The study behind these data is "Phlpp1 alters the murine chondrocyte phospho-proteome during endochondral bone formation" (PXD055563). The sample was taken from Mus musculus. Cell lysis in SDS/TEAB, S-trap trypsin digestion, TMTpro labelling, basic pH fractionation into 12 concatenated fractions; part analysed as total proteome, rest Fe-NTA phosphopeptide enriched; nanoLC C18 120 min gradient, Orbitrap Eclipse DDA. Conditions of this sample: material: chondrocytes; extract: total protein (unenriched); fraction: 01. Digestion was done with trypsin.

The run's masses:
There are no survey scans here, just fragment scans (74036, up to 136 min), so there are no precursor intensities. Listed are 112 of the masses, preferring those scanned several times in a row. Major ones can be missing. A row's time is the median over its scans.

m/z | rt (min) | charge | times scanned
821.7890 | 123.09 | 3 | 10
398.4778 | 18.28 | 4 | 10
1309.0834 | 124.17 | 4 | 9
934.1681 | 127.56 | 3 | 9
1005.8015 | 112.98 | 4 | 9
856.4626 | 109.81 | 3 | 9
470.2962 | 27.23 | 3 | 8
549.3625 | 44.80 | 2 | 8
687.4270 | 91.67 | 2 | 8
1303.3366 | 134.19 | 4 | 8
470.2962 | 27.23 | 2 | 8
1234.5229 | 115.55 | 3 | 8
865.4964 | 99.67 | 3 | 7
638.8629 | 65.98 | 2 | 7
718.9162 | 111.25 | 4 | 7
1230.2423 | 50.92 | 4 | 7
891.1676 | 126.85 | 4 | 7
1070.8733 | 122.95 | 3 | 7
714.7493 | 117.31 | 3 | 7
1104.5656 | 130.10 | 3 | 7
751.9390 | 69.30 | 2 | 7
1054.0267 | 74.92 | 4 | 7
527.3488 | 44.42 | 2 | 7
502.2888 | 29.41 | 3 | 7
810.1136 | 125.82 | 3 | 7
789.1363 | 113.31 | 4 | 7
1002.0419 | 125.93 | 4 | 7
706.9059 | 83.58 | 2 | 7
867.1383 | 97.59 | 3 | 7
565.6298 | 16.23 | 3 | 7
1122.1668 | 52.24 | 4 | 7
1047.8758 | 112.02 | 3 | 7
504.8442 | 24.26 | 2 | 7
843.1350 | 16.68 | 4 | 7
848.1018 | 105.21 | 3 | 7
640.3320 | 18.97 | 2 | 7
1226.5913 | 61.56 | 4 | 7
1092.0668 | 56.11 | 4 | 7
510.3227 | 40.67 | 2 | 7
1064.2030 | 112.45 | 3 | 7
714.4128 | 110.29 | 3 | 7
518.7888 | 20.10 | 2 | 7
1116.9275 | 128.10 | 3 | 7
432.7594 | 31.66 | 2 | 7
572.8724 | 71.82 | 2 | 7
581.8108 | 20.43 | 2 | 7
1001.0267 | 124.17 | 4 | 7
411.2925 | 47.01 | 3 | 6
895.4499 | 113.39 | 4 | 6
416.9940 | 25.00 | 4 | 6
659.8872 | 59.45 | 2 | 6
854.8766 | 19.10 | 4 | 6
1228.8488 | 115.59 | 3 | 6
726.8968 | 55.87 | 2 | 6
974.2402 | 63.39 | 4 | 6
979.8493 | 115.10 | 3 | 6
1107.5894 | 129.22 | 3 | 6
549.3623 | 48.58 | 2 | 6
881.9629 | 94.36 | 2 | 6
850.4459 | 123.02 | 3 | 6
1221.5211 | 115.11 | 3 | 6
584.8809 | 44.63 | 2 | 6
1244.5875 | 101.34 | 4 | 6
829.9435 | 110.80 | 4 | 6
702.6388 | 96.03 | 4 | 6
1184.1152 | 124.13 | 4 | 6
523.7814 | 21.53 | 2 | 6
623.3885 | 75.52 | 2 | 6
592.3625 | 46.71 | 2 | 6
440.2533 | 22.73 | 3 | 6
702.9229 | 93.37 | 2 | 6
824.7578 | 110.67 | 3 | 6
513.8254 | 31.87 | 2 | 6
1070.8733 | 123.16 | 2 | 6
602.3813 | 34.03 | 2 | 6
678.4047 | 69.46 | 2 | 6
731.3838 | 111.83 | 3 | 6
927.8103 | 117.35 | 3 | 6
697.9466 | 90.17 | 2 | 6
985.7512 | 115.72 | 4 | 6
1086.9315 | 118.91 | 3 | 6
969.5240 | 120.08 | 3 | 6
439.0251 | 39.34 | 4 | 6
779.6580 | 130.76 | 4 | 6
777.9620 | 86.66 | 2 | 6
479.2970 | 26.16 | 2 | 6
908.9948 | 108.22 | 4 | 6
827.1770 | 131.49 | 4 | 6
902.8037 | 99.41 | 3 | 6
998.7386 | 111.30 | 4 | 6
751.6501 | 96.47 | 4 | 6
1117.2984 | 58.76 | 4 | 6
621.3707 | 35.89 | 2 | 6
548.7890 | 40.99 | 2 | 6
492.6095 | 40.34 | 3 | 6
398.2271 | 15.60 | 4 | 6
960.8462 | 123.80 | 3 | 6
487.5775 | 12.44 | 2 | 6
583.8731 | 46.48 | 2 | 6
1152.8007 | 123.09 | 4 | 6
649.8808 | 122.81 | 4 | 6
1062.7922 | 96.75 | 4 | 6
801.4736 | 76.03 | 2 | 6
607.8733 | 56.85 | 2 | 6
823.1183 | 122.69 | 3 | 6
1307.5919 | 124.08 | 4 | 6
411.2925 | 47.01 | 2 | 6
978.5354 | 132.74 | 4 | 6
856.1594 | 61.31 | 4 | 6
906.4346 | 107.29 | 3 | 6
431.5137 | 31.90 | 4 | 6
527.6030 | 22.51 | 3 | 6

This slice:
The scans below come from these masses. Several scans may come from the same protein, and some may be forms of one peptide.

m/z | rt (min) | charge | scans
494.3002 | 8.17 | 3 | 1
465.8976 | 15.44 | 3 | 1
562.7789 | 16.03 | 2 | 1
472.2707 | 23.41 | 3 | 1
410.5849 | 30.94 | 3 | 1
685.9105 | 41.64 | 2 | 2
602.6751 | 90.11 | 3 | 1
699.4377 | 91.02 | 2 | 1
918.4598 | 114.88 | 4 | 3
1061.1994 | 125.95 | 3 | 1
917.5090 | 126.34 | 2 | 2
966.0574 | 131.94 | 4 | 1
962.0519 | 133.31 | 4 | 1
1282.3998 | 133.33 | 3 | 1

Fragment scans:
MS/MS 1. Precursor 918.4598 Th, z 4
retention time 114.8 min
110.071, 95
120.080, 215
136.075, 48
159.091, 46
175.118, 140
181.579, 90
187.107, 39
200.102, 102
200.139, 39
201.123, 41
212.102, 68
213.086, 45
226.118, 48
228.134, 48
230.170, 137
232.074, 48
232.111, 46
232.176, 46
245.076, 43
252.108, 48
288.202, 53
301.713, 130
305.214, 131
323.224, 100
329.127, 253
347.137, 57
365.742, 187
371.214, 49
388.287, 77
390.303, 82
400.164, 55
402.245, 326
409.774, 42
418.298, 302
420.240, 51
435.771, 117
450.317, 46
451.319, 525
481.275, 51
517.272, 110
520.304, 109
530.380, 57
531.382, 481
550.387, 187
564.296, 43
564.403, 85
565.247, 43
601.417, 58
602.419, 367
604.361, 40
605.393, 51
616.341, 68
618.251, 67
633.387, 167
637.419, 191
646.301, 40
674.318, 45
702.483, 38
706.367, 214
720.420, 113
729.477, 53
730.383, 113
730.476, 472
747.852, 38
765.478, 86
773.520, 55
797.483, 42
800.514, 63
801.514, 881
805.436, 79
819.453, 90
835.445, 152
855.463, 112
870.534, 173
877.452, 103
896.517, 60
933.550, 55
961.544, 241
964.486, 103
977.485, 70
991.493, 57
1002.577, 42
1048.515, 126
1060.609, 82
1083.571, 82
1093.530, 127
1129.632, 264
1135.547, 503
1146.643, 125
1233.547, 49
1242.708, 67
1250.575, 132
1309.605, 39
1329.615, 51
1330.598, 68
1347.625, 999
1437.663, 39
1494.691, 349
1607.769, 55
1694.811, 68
Ions assigned: 451.32 y1, 550.39 y2, 637.42 y3, 765.48 y4, 896.52 y5, 520.30 b2, 633.39 b3, 720.42 b4, 835.45 b5, 964.49 b6, 1093.53 b7, 1309.61 b9, 1437.66 b10, 605.39 a3, 110.07 imm H, 305.21 cleaved tag
Call: [TMTpro]-TNISDEESEQATEM[Oxidation]LVHNAQNLMQSVK[TMTpro]
Conf.: probable
Close rivals: [TMTpro]-TNISDEESEQATEMLVHNAQNLM[Oxidation]QSVK[TMTpro] [outside chance]
The doubt is over which residue is modified.
Protein: Vinculin (Vcl, Q64727)
Apparently also in the isolation window: [TMTpro]-LIAQAC[Carbamidomethyl]VSIFPDSGNFNVDNIR, charge 3, m/z 918.81; its peaks: 175.12 y1, 288.20 y2, 402.25 y3, 517.27 y4, 531.38 b2, 602.42 b3, 616.34 y5, 730.38 y6, 730.48 b4, 801.51 b5, 877.45 y7, 961.54 b6, 991.49 y8, 1048.52 y9, 1060.61 b7, 1135.55 y10, 1250.58 y11, 1347.63 y12, 1494.69 y13, 1607.77 y14, 1694.81 y15

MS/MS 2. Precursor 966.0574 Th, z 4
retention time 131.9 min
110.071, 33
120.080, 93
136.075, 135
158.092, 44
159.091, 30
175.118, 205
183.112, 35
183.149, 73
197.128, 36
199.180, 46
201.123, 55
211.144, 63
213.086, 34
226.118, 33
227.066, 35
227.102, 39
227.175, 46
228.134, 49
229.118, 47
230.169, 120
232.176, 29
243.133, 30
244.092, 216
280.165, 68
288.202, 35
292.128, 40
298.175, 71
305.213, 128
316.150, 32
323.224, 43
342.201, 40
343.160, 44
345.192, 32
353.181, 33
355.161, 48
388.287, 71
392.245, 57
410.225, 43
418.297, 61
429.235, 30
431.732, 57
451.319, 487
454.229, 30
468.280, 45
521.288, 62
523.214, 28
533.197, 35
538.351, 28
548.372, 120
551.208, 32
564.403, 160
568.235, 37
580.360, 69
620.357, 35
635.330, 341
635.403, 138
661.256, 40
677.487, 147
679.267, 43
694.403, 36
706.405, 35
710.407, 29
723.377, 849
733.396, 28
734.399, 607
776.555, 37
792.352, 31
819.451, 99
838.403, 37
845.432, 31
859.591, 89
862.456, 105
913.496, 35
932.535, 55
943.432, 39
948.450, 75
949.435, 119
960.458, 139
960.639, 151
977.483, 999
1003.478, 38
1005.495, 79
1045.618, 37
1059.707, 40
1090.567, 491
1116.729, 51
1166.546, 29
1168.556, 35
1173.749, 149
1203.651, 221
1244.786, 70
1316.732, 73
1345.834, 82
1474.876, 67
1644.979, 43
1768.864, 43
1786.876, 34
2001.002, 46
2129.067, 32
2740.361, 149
Ions assigned: 451.32 y1, 564.40 y2, 677.49 y3, 392.25 b1, 521.29 b2, 635.33 b3, 734.40 b4, 862.46 b5, 977.48 b6, 1090.57 b7, 1203.65 b8, 1316.73 b9, 845.43 b5-NH3, 960.46 b6-NH3, 706.41 a4, 183.11 int VT-H2O, 183.15 int PL-CO, 199.18 int LL-CO, 201.12 int VT, 211.14 int PL, 227.18 int LL, 228.13 int VQ, 229.12 int DL, 243.13 int IE, 244.09 int EN, 280.17 int VTP-H2O, 298.18 int VTP, 316.15 int DVT, 342.20 int DLL, 343.16 int ENV, 429.24 int LDVT, 468.28 int PLSLG, 305.21 cleaved tag
Call: [TMTpro]-SENVQDLLLLDVTPLSLGIETAGGVM[Oxidation]TPLIK[TMTpro]
Conf.: favoured
Close rivals: [TMTpro]-SENVQDLLLLDVTPLSLGIETAGGVMTP[Oxidation]LIK[TMTpro] [outside chance]; [TMTpro]-SENVQDLLLLDVTP[Oxidation]LSLGIETAGGVMTPLIK[TMTpro] [outside chance]
The doubt is over which residue is modified.
Protein: Heat shock-related 70 kDa protein 2 (Hspa2, P17156)

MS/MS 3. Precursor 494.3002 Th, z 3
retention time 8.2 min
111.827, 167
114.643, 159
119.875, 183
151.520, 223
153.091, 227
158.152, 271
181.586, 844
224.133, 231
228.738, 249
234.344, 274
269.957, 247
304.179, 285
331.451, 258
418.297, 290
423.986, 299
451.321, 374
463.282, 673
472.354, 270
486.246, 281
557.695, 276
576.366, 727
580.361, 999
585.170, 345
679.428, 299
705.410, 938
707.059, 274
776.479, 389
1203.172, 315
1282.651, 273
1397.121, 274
Ions assigned: 451.32 y1, 580.36 y2, 679.43 y3, 776.48 y4, 463.28 b2, 576.37 b3, 705.41 b4
Call: [TMTpro]-GTLEPVEK[TMTpro]
Conf.: secure
Protein: Heat shock-related 70 kDa protein 2 (Hspa2, P17156) (or a close relative)

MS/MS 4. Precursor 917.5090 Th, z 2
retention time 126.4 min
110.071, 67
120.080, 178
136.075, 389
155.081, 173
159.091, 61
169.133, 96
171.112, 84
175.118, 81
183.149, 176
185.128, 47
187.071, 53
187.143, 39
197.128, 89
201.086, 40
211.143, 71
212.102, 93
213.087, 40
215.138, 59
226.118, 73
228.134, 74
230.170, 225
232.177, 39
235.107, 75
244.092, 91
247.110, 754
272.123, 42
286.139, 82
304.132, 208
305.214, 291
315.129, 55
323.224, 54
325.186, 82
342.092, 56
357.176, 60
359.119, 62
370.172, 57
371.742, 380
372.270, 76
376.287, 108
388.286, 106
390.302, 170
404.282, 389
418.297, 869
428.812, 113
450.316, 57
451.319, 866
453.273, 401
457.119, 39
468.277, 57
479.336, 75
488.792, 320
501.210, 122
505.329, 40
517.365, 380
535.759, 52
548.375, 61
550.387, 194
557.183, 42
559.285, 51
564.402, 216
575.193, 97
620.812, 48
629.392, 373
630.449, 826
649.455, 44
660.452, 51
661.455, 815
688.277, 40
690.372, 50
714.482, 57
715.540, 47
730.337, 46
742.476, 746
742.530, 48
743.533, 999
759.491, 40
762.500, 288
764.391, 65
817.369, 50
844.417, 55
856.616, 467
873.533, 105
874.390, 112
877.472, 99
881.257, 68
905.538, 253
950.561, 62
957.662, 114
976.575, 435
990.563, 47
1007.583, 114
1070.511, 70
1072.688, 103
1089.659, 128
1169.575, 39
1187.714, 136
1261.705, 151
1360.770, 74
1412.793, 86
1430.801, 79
Ions assigned: 247.11 y2, 304.13 y3, 418.30 b1, 629.39 b3, 742.48 b4, 905.54 b5, 976.58 b6, 1089.66 b7, 1261.71 b9, 1360.77 b10, 390.30 a1, 714.48 a4, 226.12 int AGP, 228.13 int VAG, 272.12 int GDV, 286.14 int IGD, 325.19 int PNI, 357.18 int AIGD, 559.29 int PNIYA, 136.08 imm Y, 305.21 cleaved tag
Call: [TMTpro]-IPNIYAIGDVVAGPM
Conf.: secure
Protein: Dihydrolipoyl dehydrogenase, mitochondrial (Dld, O08749)

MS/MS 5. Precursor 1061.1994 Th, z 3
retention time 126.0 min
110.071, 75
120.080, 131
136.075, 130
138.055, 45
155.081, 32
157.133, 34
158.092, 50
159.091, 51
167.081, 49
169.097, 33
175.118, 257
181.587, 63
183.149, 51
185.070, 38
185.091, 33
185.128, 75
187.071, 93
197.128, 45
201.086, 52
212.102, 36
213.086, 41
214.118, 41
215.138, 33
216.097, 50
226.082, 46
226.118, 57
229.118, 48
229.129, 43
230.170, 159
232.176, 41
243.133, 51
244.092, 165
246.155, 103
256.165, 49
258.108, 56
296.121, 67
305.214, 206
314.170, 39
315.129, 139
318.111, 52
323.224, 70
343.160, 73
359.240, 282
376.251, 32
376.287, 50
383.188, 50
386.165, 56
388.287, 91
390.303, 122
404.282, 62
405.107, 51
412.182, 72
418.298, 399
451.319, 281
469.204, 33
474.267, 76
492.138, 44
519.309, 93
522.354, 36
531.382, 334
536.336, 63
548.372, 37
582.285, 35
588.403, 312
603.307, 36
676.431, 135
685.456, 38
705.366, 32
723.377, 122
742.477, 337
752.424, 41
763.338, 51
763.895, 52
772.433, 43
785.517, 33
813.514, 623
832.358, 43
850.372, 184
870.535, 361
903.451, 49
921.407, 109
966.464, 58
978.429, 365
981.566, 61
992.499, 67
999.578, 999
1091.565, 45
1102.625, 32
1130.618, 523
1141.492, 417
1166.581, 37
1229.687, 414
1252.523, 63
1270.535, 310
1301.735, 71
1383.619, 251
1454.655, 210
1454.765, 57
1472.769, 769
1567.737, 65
Ions assigned: 175.12 y1, 246.16 y2, 359.24 y3, 474.27 y4, 603.31 y5, 763.34 y6, 850.37 y7, 921.41 y8, 978.43 y9, 1141.49 y10, 1270.54 y11, 1383.62 y12, 1454.66 y13, 1567.74 y14, 418.30 b1, 531.38 b2, 588.40 b3, 685.46 b4, 742.48 b5, 813.51 b6, 870.54 b7, 999.58 b8, 1130.62 b9, 1229.69 b10, 1472.77 b12, 158.09 y1-NH3, 229.13 y2-NH3, 832.36 y7-H2O, 1252.52 y11-H2O, 981.57 b8-H2O, 1454.77 b12-H2O, 390.30 a1, 785.52 a6, 1102.63 a9, 155.08 int GP, 157.13 int AL-CO, 185.13 int AL, 187.07 int GE, 201.09 int EA, 212.10 int GPG, 214.12 int VN, 215.14 int LE-CO, 216.10 int GAS, 226.08 int NE-H2O, 226.12 int PGA, 229.12 int DI, 243.13 int LE, 244.09 int NE, 256.17 int AAL, 258.11 int AGE, 314.17 int ALE, 315.13 int NEA, 318.11 int GEM, 343.16 int VNE, 386.17 int NEAA, 405.11 int C[Carbamidomethyl]ED, 412.18 int PGAGE, 492.14 int SC[Carbamidomethyl]ED, 136.08 imm Y, 305.21 cleaved tag
Call: [TMTpro]-ILGPGAGEMVNEAALALEYGASC[Carbamidomethyl]EDIAR
Conf.: secure
Protein: Dihydrolipoyl dehydrogenase, mitochondrial (Dld, O08749)

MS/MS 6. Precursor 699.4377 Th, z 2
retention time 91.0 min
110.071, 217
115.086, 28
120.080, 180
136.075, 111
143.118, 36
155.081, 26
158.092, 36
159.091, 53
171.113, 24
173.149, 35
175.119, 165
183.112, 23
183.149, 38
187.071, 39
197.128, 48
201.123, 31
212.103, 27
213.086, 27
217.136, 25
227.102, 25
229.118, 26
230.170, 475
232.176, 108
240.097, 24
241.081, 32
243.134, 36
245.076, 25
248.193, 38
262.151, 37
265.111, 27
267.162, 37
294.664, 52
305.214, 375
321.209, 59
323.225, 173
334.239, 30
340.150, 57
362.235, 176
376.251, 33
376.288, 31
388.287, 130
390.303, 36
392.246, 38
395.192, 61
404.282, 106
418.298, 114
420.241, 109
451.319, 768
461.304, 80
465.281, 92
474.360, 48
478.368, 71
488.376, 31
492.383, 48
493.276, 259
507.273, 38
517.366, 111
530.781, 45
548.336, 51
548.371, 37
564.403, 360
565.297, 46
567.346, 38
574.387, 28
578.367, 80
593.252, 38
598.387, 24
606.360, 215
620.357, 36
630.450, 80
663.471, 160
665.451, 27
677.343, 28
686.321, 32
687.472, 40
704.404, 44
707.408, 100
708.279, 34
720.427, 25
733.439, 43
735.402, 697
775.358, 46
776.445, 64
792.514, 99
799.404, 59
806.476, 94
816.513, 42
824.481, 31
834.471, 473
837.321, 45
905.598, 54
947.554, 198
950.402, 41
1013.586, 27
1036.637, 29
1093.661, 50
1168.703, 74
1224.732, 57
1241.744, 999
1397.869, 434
Ions assigned: 451.32 y1, 564.40 y2, 663.47 y3, 792.51 y4, 905.60 y5, 1036.64 y6, 362.24 b1, 493.28 b2, 606.36 b3, 735.40 b4, 834.47 b5, 947.55 b6, 334.24 a1, 465.28 a2, 578.37 a3, 707.41 a4, 806.48 a5, 1397.87 precursor, 305.21 cleaved tag
Call: [TMTpro]-GMLEVIK[TMTpro]
Conf.: secure
Protein: N-acylneuraminate-9-phosphatase (Nanp, Q9CPT3)

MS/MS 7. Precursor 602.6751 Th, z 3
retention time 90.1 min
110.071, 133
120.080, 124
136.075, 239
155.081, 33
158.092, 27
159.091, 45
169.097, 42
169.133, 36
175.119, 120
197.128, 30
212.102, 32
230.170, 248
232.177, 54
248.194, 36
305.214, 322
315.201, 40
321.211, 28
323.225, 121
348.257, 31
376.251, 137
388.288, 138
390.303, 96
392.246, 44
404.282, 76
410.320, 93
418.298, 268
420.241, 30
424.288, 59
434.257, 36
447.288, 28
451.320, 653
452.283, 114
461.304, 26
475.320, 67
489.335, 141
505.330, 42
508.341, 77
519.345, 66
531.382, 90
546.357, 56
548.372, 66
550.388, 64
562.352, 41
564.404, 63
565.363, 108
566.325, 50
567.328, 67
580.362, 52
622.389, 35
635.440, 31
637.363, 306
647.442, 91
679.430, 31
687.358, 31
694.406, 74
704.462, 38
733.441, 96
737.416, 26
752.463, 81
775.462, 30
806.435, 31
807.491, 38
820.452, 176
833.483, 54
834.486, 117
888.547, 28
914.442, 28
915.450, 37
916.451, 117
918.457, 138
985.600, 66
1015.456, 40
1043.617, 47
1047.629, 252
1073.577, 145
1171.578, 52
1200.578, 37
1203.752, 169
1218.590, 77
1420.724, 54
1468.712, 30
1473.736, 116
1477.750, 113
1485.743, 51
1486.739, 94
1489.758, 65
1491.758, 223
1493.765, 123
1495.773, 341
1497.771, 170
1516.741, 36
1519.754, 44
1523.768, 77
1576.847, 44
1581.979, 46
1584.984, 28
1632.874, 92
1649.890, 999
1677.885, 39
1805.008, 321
Ions assigned: 451.32 y1, 564.40 y2, 635.44 y3, 1073.58 y7, 392.25 b1, 505.33 b2, 733.44 b4, 1171.58 b8, 305.21 cleaved tag
Call: [TMTpro]-SLLDASEEAIK[TMTpro], carrying a sodium ion in place of a proton (+21.982 Da) at an undetermined site
Conf.: uncertain
Protein: Vinculin (Vcl, Q64727), if the peptide is right

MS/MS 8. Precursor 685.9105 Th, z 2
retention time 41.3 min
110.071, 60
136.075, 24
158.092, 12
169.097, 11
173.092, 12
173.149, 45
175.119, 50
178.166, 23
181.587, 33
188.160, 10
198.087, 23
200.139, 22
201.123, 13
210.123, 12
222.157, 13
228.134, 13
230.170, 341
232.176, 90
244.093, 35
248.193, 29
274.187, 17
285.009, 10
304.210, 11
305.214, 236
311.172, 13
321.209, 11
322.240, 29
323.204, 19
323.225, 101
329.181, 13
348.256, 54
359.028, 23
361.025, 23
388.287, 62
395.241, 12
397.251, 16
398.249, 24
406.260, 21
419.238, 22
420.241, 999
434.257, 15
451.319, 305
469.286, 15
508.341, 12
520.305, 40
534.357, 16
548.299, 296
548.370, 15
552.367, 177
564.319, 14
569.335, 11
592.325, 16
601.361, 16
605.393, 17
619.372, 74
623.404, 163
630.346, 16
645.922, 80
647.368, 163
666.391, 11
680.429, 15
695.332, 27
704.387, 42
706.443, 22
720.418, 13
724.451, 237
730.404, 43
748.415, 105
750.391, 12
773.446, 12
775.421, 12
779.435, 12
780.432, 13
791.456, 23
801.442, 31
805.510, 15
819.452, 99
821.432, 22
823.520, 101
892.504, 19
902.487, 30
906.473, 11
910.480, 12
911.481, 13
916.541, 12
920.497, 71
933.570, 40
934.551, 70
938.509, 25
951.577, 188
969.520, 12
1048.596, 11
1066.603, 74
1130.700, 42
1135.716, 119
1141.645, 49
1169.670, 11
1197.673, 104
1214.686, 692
Ions assigned: 451.32 y1, 552.37 y2, 623.40 y3, 724.45 y4, 823.52 y5, 951.58 y6, 420.24 b1, 548.30 b2, 647.37 b3, 748.42 b4, 819.45 b5, 920.50 b6, 534.36 y2-H2O, 605.39 y3-H2O, 706.44 y4-H2O, 805.51 y5-H2O, 933.57 y6-H2O, 934.55 y6-NH3, 630.35 b3-NH3, 730.40 b4-H2O, 801.44 b5-H2O, 902.49 b6-H2O, 520.31 a2, 619.37 a3, 720.42 a4, 791.46 a5, 892.50 a6, 173.09 int TA, 200.14 int QV-CO, 201.12 int VT, 228.13 int QV, 311.17 int QVT-H2O, 329.18 int QVT, 305.21 cleaved tag
Call: [TMTpro]-N[Deamidated]QVTATK[TMTpro]
Conf.: secure
Protein: Dihydrolipoyl dehydrogenase, mitochondrial (Dld, O08749)

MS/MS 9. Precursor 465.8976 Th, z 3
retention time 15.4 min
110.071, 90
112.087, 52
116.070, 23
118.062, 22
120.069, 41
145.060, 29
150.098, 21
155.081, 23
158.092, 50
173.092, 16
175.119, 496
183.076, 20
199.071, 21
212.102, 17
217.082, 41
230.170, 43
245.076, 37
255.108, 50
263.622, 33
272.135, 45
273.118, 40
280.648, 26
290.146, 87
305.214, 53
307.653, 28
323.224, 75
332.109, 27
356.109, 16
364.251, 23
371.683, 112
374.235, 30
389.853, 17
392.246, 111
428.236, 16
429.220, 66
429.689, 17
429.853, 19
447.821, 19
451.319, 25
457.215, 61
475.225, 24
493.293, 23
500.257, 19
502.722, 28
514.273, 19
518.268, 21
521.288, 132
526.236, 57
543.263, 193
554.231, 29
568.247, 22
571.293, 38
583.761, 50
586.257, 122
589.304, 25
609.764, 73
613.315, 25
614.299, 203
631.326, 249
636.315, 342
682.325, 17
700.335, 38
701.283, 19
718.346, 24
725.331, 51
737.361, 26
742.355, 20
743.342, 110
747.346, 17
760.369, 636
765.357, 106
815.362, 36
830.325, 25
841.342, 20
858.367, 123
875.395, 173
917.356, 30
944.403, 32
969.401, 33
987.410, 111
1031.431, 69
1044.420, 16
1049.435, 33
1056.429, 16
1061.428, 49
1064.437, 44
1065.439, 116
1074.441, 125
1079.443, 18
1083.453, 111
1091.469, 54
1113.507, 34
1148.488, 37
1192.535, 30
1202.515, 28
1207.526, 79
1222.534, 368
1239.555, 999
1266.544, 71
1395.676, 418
Ions assigned: 175.12 y1, 290.15 y2, 280.65 y4²⁺, 631.33 y5, 760.37 y6, 875.40 y7, 502.72 y8²⁺, 392.25 b1, 521.29 b2, 636.32 b3, 765.36 b4, 158.09 y1-NH3, 272.14 y2-H2O, 273.12 y2-NH3, 428.24 y3-H2O, 429.22 y3-NH3, 543.26 y4-NH3, 613.32 y5-H2O, 614.30 y5-NH3, 307.65 y5-NH3²⁺, 742.36 y6-H2O, 743.34 y6-NH3, 371.68 y6-H2O²⁺, 858.37 y7-NH3, 429.69 y7-NH3²⁺, 987.41 y8-NH3, 747.35 b4-H2O, 364.25 a1, 493.29 a2, 737.36 a4, 1395.68 precursor, 217.08 int ED-CO, 245.08 int ED, 457.22 int ANRD, 112.09 imm R-NH3, 305.21 cleaved tag
Call: [TMTpro]-SEDEANRDR
Conf.: secure
Protein: Heat shock-related 70 kDa protein 2 (Hspa2, P17156)

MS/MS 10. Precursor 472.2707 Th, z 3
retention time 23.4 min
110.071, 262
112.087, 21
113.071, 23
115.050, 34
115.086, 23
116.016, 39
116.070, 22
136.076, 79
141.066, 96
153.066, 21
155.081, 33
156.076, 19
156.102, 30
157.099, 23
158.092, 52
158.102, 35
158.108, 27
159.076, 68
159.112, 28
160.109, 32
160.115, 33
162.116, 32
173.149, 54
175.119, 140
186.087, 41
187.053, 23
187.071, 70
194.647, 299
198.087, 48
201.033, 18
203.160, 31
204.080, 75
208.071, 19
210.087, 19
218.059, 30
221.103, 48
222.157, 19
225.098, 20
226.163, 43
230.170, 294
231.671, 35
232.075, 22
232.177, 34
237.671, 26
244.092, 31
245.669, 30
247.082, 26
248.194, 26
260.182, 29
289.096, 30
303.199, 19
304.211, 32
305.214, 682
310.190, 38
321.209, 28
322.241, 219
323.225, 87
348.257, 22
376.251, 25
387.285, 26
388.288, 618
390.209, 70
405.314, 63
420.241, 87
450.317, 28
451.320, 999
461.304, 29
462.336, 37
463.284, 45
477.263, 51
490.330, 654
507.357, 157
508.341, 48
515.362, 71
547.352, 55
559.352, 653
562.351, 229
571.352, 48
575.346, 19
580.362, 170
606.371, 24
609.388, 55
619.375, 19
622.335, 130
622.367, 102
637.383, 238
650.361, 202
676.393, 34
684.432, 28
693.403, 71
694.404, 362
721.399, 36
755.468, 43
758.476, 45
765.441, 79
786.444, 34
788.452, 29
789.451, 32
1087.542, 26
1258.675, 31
Ions assigned: 451.32 y1, 226.16 y1²⁺, 580.36 y2, 637.38 y3, 694.40 y4, 765.44 y5, 490.33 b2, 245.67 b2²⁺, 650.36 b3, 721.40 b4, 562.35 y2-H2O, 619.38 y3-H2O, 310.19 y3-H2O²⁺, 676.39 y4-H2O, 405.31 a1, 462.34 a2, 622.37 a3, 693.40 a4, 186.09 int AGG, 244.09 int GGE, 289.10 int GC[Carbamidomethyl]A, 305.21 cleaved tag
Call: K[TMTpro]GC[Carbamidomethyl]AGGEK[TMTpro]
Conf.: probable
Protein: Heat shock-related 70 kDa protein 2 (Hspa2, P17156)

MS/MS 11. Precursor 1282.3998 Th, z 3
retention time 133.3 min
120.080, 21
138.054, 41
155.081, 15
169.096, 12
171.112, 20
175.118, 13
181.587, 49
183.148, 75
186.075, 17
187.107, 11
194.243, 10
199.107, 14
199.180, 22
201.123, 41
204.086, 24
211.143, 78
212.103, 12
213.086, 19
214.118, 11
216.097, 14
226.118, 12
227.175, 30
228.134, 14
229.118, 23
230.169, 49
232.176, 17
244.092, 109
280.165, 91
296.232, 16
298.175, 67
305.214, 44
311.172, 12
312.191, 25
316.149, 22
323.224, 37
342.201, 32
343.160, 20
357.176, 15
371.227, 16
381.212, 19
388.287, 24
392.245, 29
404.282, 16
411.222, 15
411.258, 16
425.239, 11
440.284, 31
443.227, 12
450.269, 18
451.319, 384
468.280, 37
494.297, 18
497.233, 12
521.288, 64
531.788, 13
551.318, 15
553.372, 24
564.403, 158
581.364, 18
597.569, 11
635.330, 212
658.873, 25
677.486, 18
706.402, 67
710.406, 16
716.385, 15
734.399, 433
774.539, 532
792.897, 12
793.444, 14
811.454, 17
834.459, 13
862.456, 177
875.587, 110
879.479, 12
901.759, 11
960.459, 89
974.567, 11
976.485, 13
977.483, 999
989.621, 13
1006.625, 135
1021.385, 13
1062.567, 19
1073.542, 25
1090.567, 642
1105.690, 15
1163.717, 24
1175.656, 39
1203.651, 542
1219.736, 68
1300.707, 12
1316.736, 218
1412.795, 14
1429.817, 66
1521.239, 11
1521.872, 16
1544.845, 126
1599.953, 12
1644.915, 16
Ions assigned: 451.32 y1, 564.40 y2, 677.49 y3, 774.54 y4, 875.59 y5, 1006.63 y6, 1105.69 y7, 1219.74 y9, 392.25 b1, 521.29 b2, 635.33 b3, 734.40 b4, 862.46 b5, 977.48 b6, 1090.57 b7, 1203.65 b8, 1316.74 b9, 1429.82 b10, 1544.85 b11, 716.39 b4-H2O, 960.46 b6-NH3, 1073.54 b7-NH3, 1412.80 b10-NH3, 706.40 a4, 834.46 a5, 1062.57 a7, 1175.66 a8, 171.11 int LG, 183.15 int PL-CO, 199.11 int TP, 199.18 int LL-CO, 201.12 int VT, 211.14 int PL, 214.12 int NV, 216.10 int EN-CO, 227.18 int LL, 228.13 int VQ, 229.12 int DL, 244.09 int EN, 280.17 int VTP-H2O, 298.18 int VTP, 312.19 int TPL, 316.15 int DVT, 342.20 int DLL, 343.16 int ENV, 357.18 int QDL, 371.23 int LSLG, 411.26 int VTPL, 468.28 int PLSLG, 581.36 int PLSLGI, 305.21 cleaved tag
Call: [TMTpro]-SENVQDLLLLDVTPLSLGIETAGGVMTPLIK[TMTpro]
Conf.: secure
Protein: Heat shock-related 70 kDa protein 2 (Hspa2, P17156)

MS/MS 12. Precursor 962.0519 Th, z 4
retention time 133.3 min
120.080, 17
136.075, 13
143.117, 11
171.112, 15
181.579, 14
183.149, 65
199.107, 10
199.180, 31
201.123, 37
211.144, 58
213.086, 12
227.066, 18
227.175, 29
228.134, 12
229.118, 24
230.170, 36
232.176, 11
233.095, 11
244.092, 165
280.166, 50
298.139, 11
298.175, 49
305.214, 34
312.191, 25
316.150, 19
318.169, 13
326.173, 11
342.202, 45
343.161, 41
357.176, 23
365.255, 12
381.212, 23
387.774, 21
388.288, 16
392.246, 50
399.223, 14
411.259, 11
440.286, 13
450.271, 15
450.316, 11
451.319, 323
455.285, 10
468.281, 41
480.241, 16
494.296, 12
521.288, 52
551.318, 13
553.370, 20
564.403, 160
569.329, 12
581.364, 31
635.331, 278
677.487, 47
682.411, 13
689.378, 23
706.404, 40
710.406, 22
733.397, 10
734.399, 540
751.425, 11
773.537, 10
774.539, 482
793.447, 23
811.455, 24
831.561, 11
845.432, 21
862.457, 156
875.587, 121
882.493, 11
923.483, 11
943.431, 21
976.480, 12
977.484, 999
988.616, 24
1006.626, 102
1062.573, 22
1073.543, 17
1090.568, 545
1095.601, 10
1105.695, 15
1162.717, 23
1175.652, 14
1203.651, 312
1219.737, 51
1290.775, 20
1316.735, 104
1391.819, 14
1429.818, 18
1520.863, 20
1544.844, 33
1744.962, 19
The same neutral mass as scan 11, at another charge and at about the same time. Recurring here: scan 11's y1, y2, y3, y4, y5, y6, y7 and y9.
Ions assigned: 451.32 y1, 564.40 y2, 677.49 y3, 774.54 y4, 387.77 y4²⁺, 875.59 y5, 1006.63 y6, 1105.70 y7, 1162.72 y8, 1219.74 y9, 1290.78 y10, 1391.82 y11, 1520.86 y12, 392.25 b1, 521.29 b2, 635.33 b3, 734.40 b4, 862.46 b5, 977.48 b6, 1090.57 b7, 1203.65 b8, 1316.74 b9, 1429.82 b10, 1544.84 b11, 1744.96 b13, 988.62 y6-H2O, 845.43 b5-NH3, 1073.54 b7-NH3, 706.40 a4, 1062.57 a7, 1175.65 a8, 143.12 int LG-CO, 171.11 int LG, 183.15 int PL-CO, 199.11 int TP, 199.18 int LL-CO, 201.12 int VT, 211.14 int PL, 227.18 int LL, 228.13 int VQ, 229.12 int DL, 233.10 int MT, 244.09 int EN, 280.17 int VTP-H2O, 298.14 int DVT-H2O, 298.18 int VTP, 312.19 int TPL, 316.15 int DVT, 342.20 int DLL, 343.16 int ENV, 357.18 int QDL, 399.22 int TPLS, 411.26 int VTPL, 455.29 int DLLL, 468.28 int PLSLG, 581.36 int PLSLGI, 305.21 cleaved tag
Call: [TMTpro]-SENVQDLLLLDVTPLSLGIETAGGVMTPLIK[TMTpro]
Conf.: secure
Protein: Heat shock-related 70 kDa protein 2 (Hspa2, P17156)

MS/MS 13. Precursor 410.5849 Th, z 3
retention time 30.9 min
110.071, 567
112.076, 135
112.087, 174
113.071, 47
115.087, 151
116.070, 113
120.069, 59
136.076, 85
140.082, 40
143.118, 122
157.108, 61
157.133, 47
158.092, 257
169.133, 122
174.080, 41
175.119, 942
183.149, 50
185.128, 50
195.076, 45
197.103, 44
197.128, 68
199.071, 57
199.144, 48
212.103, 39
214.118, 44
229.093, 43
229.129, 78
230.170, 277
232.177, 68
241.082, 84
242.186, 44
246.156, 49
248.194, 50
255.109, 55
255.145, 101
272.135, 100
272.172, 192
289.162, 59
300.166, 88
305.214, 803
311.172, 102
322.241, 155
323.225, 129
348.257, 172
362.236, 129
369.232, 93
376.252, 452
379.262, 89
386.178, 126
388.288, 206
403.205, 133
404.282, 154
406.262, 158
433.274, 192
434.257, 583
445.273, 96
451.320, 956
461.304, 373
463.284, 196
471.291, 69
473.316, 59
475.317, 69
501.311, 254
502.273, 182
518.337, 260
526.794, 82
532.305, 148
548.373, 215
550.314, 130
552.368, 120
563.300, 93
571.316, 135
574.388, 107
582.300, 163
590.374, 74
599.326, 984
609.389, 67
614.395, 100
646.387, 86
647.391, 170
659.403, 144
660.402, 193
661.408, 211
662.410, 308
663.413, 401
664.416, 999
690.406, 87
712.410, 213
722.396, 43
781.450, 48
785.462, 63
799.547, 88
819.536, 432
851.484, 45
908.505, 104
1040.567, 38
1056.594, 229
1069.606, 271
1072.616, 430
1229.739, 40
Ions assigned: 175.12 y1, 289.16 y2, 403.21 y3, 502.27 y4, 599.33 y5, 300.17 y5²⁺, 712.41 y6, 362.24 b1, 518.34 b2, 471.29 b6²⁺, 157.11 y1-H2O, 158.09 y1-NH3, 272.14 y2-NH3, 386.18 y3-NH3, 582.30 y5-NH3, 851.48 y7-NH3, 501.31 b2-NH3, 614.40 b3-NH3, 1229.74 precursor, 311.17 int PVN, 112.09 imm R-NH3, 305.21 cleaved tag
Call: [TMTpro]-GRIPVNNR
Conf.: secure
Protein: Dihydrolipoyl dehydrogenase, mitochondrial (Dld, O08749)

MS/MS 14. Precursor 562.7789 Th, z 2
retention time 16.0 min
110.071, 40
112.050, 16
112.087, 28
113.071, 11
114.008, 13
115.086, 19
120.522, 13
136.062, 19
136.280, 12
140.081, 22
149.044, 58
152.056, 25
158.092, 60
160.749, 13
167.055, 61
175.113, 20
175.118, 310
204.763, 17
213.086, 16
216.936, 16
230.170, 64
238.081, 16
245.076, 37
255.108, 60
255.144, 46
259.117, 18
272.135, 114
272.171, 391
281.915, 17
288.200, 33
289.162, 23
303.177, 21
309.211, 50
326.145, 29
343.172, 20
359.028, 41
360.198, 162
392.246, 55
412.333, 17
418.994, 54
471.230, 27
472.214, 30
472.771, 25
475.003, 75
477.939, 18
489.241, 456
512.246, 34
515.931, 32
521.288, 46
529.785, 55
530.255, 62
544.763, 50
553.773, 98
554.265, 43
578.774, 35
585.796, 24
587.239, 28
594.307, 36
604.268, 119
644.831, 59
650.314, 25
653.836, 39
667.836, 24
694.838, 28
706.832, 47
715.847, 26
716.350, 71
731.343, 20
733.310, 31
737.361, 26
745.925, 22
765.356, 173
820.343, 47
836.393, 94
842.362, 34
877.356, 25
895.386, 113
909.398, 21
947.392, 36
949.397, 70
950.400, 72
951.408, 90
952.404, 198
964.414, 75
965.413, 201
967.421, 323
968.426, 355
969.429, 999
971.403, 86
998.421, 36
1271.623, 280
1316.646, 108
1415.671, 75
Compared with scan 9, the neutral mass is about 271.13 Da lighter. Shared peaks include that scan's b1, b2, b4 and y1. Moved by the same mass: scan 9's y5 to 360.20 (y3 here), y6 to 489.24 (y4 here), y7 to 604.27 (y5 here).
Ions assigned: 175.12 y1, 289.16 y2, 360.20 y3, 489.24 y4, 604.27 y5, 733.31 y6, 392.25 b1, 521.29 b2, 765.36 b4, 836.39 b5, 158.09 y1-NH3, 272.14 y2-NH3, 343.17 y3-NH3, 471.23 y4-H2O, 472.21 y4-NH3, 587.24 y5-NH3, 737.36 a4, 553.77 precursor-H2O²⁺, 554.27 precursor-NH3²⁺, 112.09 imm R-NH3
Call: [TMTpro]-SEDEANR
Conf.: secure
Protein: Heat shock-related 70 kDa protein 2 (Hspa2, P17156)

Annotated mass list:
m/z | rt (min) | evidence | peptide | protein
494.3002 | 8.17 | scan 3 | [TMTpro]-GTLEPVEK[TMTpro] | Hspa2 (or a close relative)
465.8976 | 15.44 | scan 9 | [TMTpro]-SEDEANRDR | Hspa2
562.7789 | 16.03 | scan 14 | [TMTpro]-SEDEANR | Hspa2
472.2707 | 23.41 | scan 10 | K[TMTpro]GC[Carbamidomethyl]AGGEK[TMTpro] | Hspa2
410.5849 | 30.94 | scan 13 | [TMTpro]-GRIPVNNR | Dld
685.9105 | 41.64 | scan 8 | [TMTpro]-N[Deamidated]QVTATK[TMTpro] | Dld
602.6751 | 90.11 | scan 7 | [TMTpro]-SLLDASEEAIK[TMTpro] and a sodium ion in place of a proton (+21.982 Da), position not fixed by the fragments (only a guess) | Vcl, if the peptide is right
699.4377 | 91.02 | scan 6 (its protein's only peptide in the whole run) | [TMTpro]-GMLEVIK[TMTpro] | Nanp (rests on one peptide)
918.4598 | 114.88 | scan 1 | [TMTpro]-TNISDEESEQATEM[Oxidation]LVHNAQNLMQSVK[TMTpro] (site uncertain) | Vcl
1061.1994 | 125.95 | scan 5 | [TMTpro]-ILGPGAGEMVNEAALALEYGASC[Carbamidomethyl]EDIAR | Dld
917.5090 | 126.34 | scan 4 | [TMTpro]-IPNIYAIGDVVAGPM | Dld
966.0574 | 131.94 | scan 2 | [TMTpro]-SENVQDLLLLDVTPLSLGIETAGGVM[Oxidation]TPLIK[TMTpro] (site uncertain) | Hspa2
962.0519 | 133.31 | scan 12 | [TMTpro]-SENVQDLLLLDVTPLSLGIETAGGVMTPLIK[TMTpro] | Hspa2
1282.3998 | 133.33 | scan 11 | [TMTpro]-SENVQDLLLLDVTPLSLGIETAGGVMTPLIK[TMTpro] | Hspa2

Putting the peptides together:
- Scans 2, 3, 9, 10, 11, 12 and 14: 5 peptides of Heat shock-related 70 kDa protein 2 (Hspa2, P17156). These scans cover residues 189-196, 315-322, 388-418 and 530-538 of its 633 residues. 1 of the peptides could also come from a close relative.
- Scans 4, 5, 8 and 13: 4 peptides of Dihydrolipoyl dehydrogenase, mitochondrial (Dld, O08749). These scans cover residues 160-166, 335-342, 347-361 and 455-482 of its 509 residues.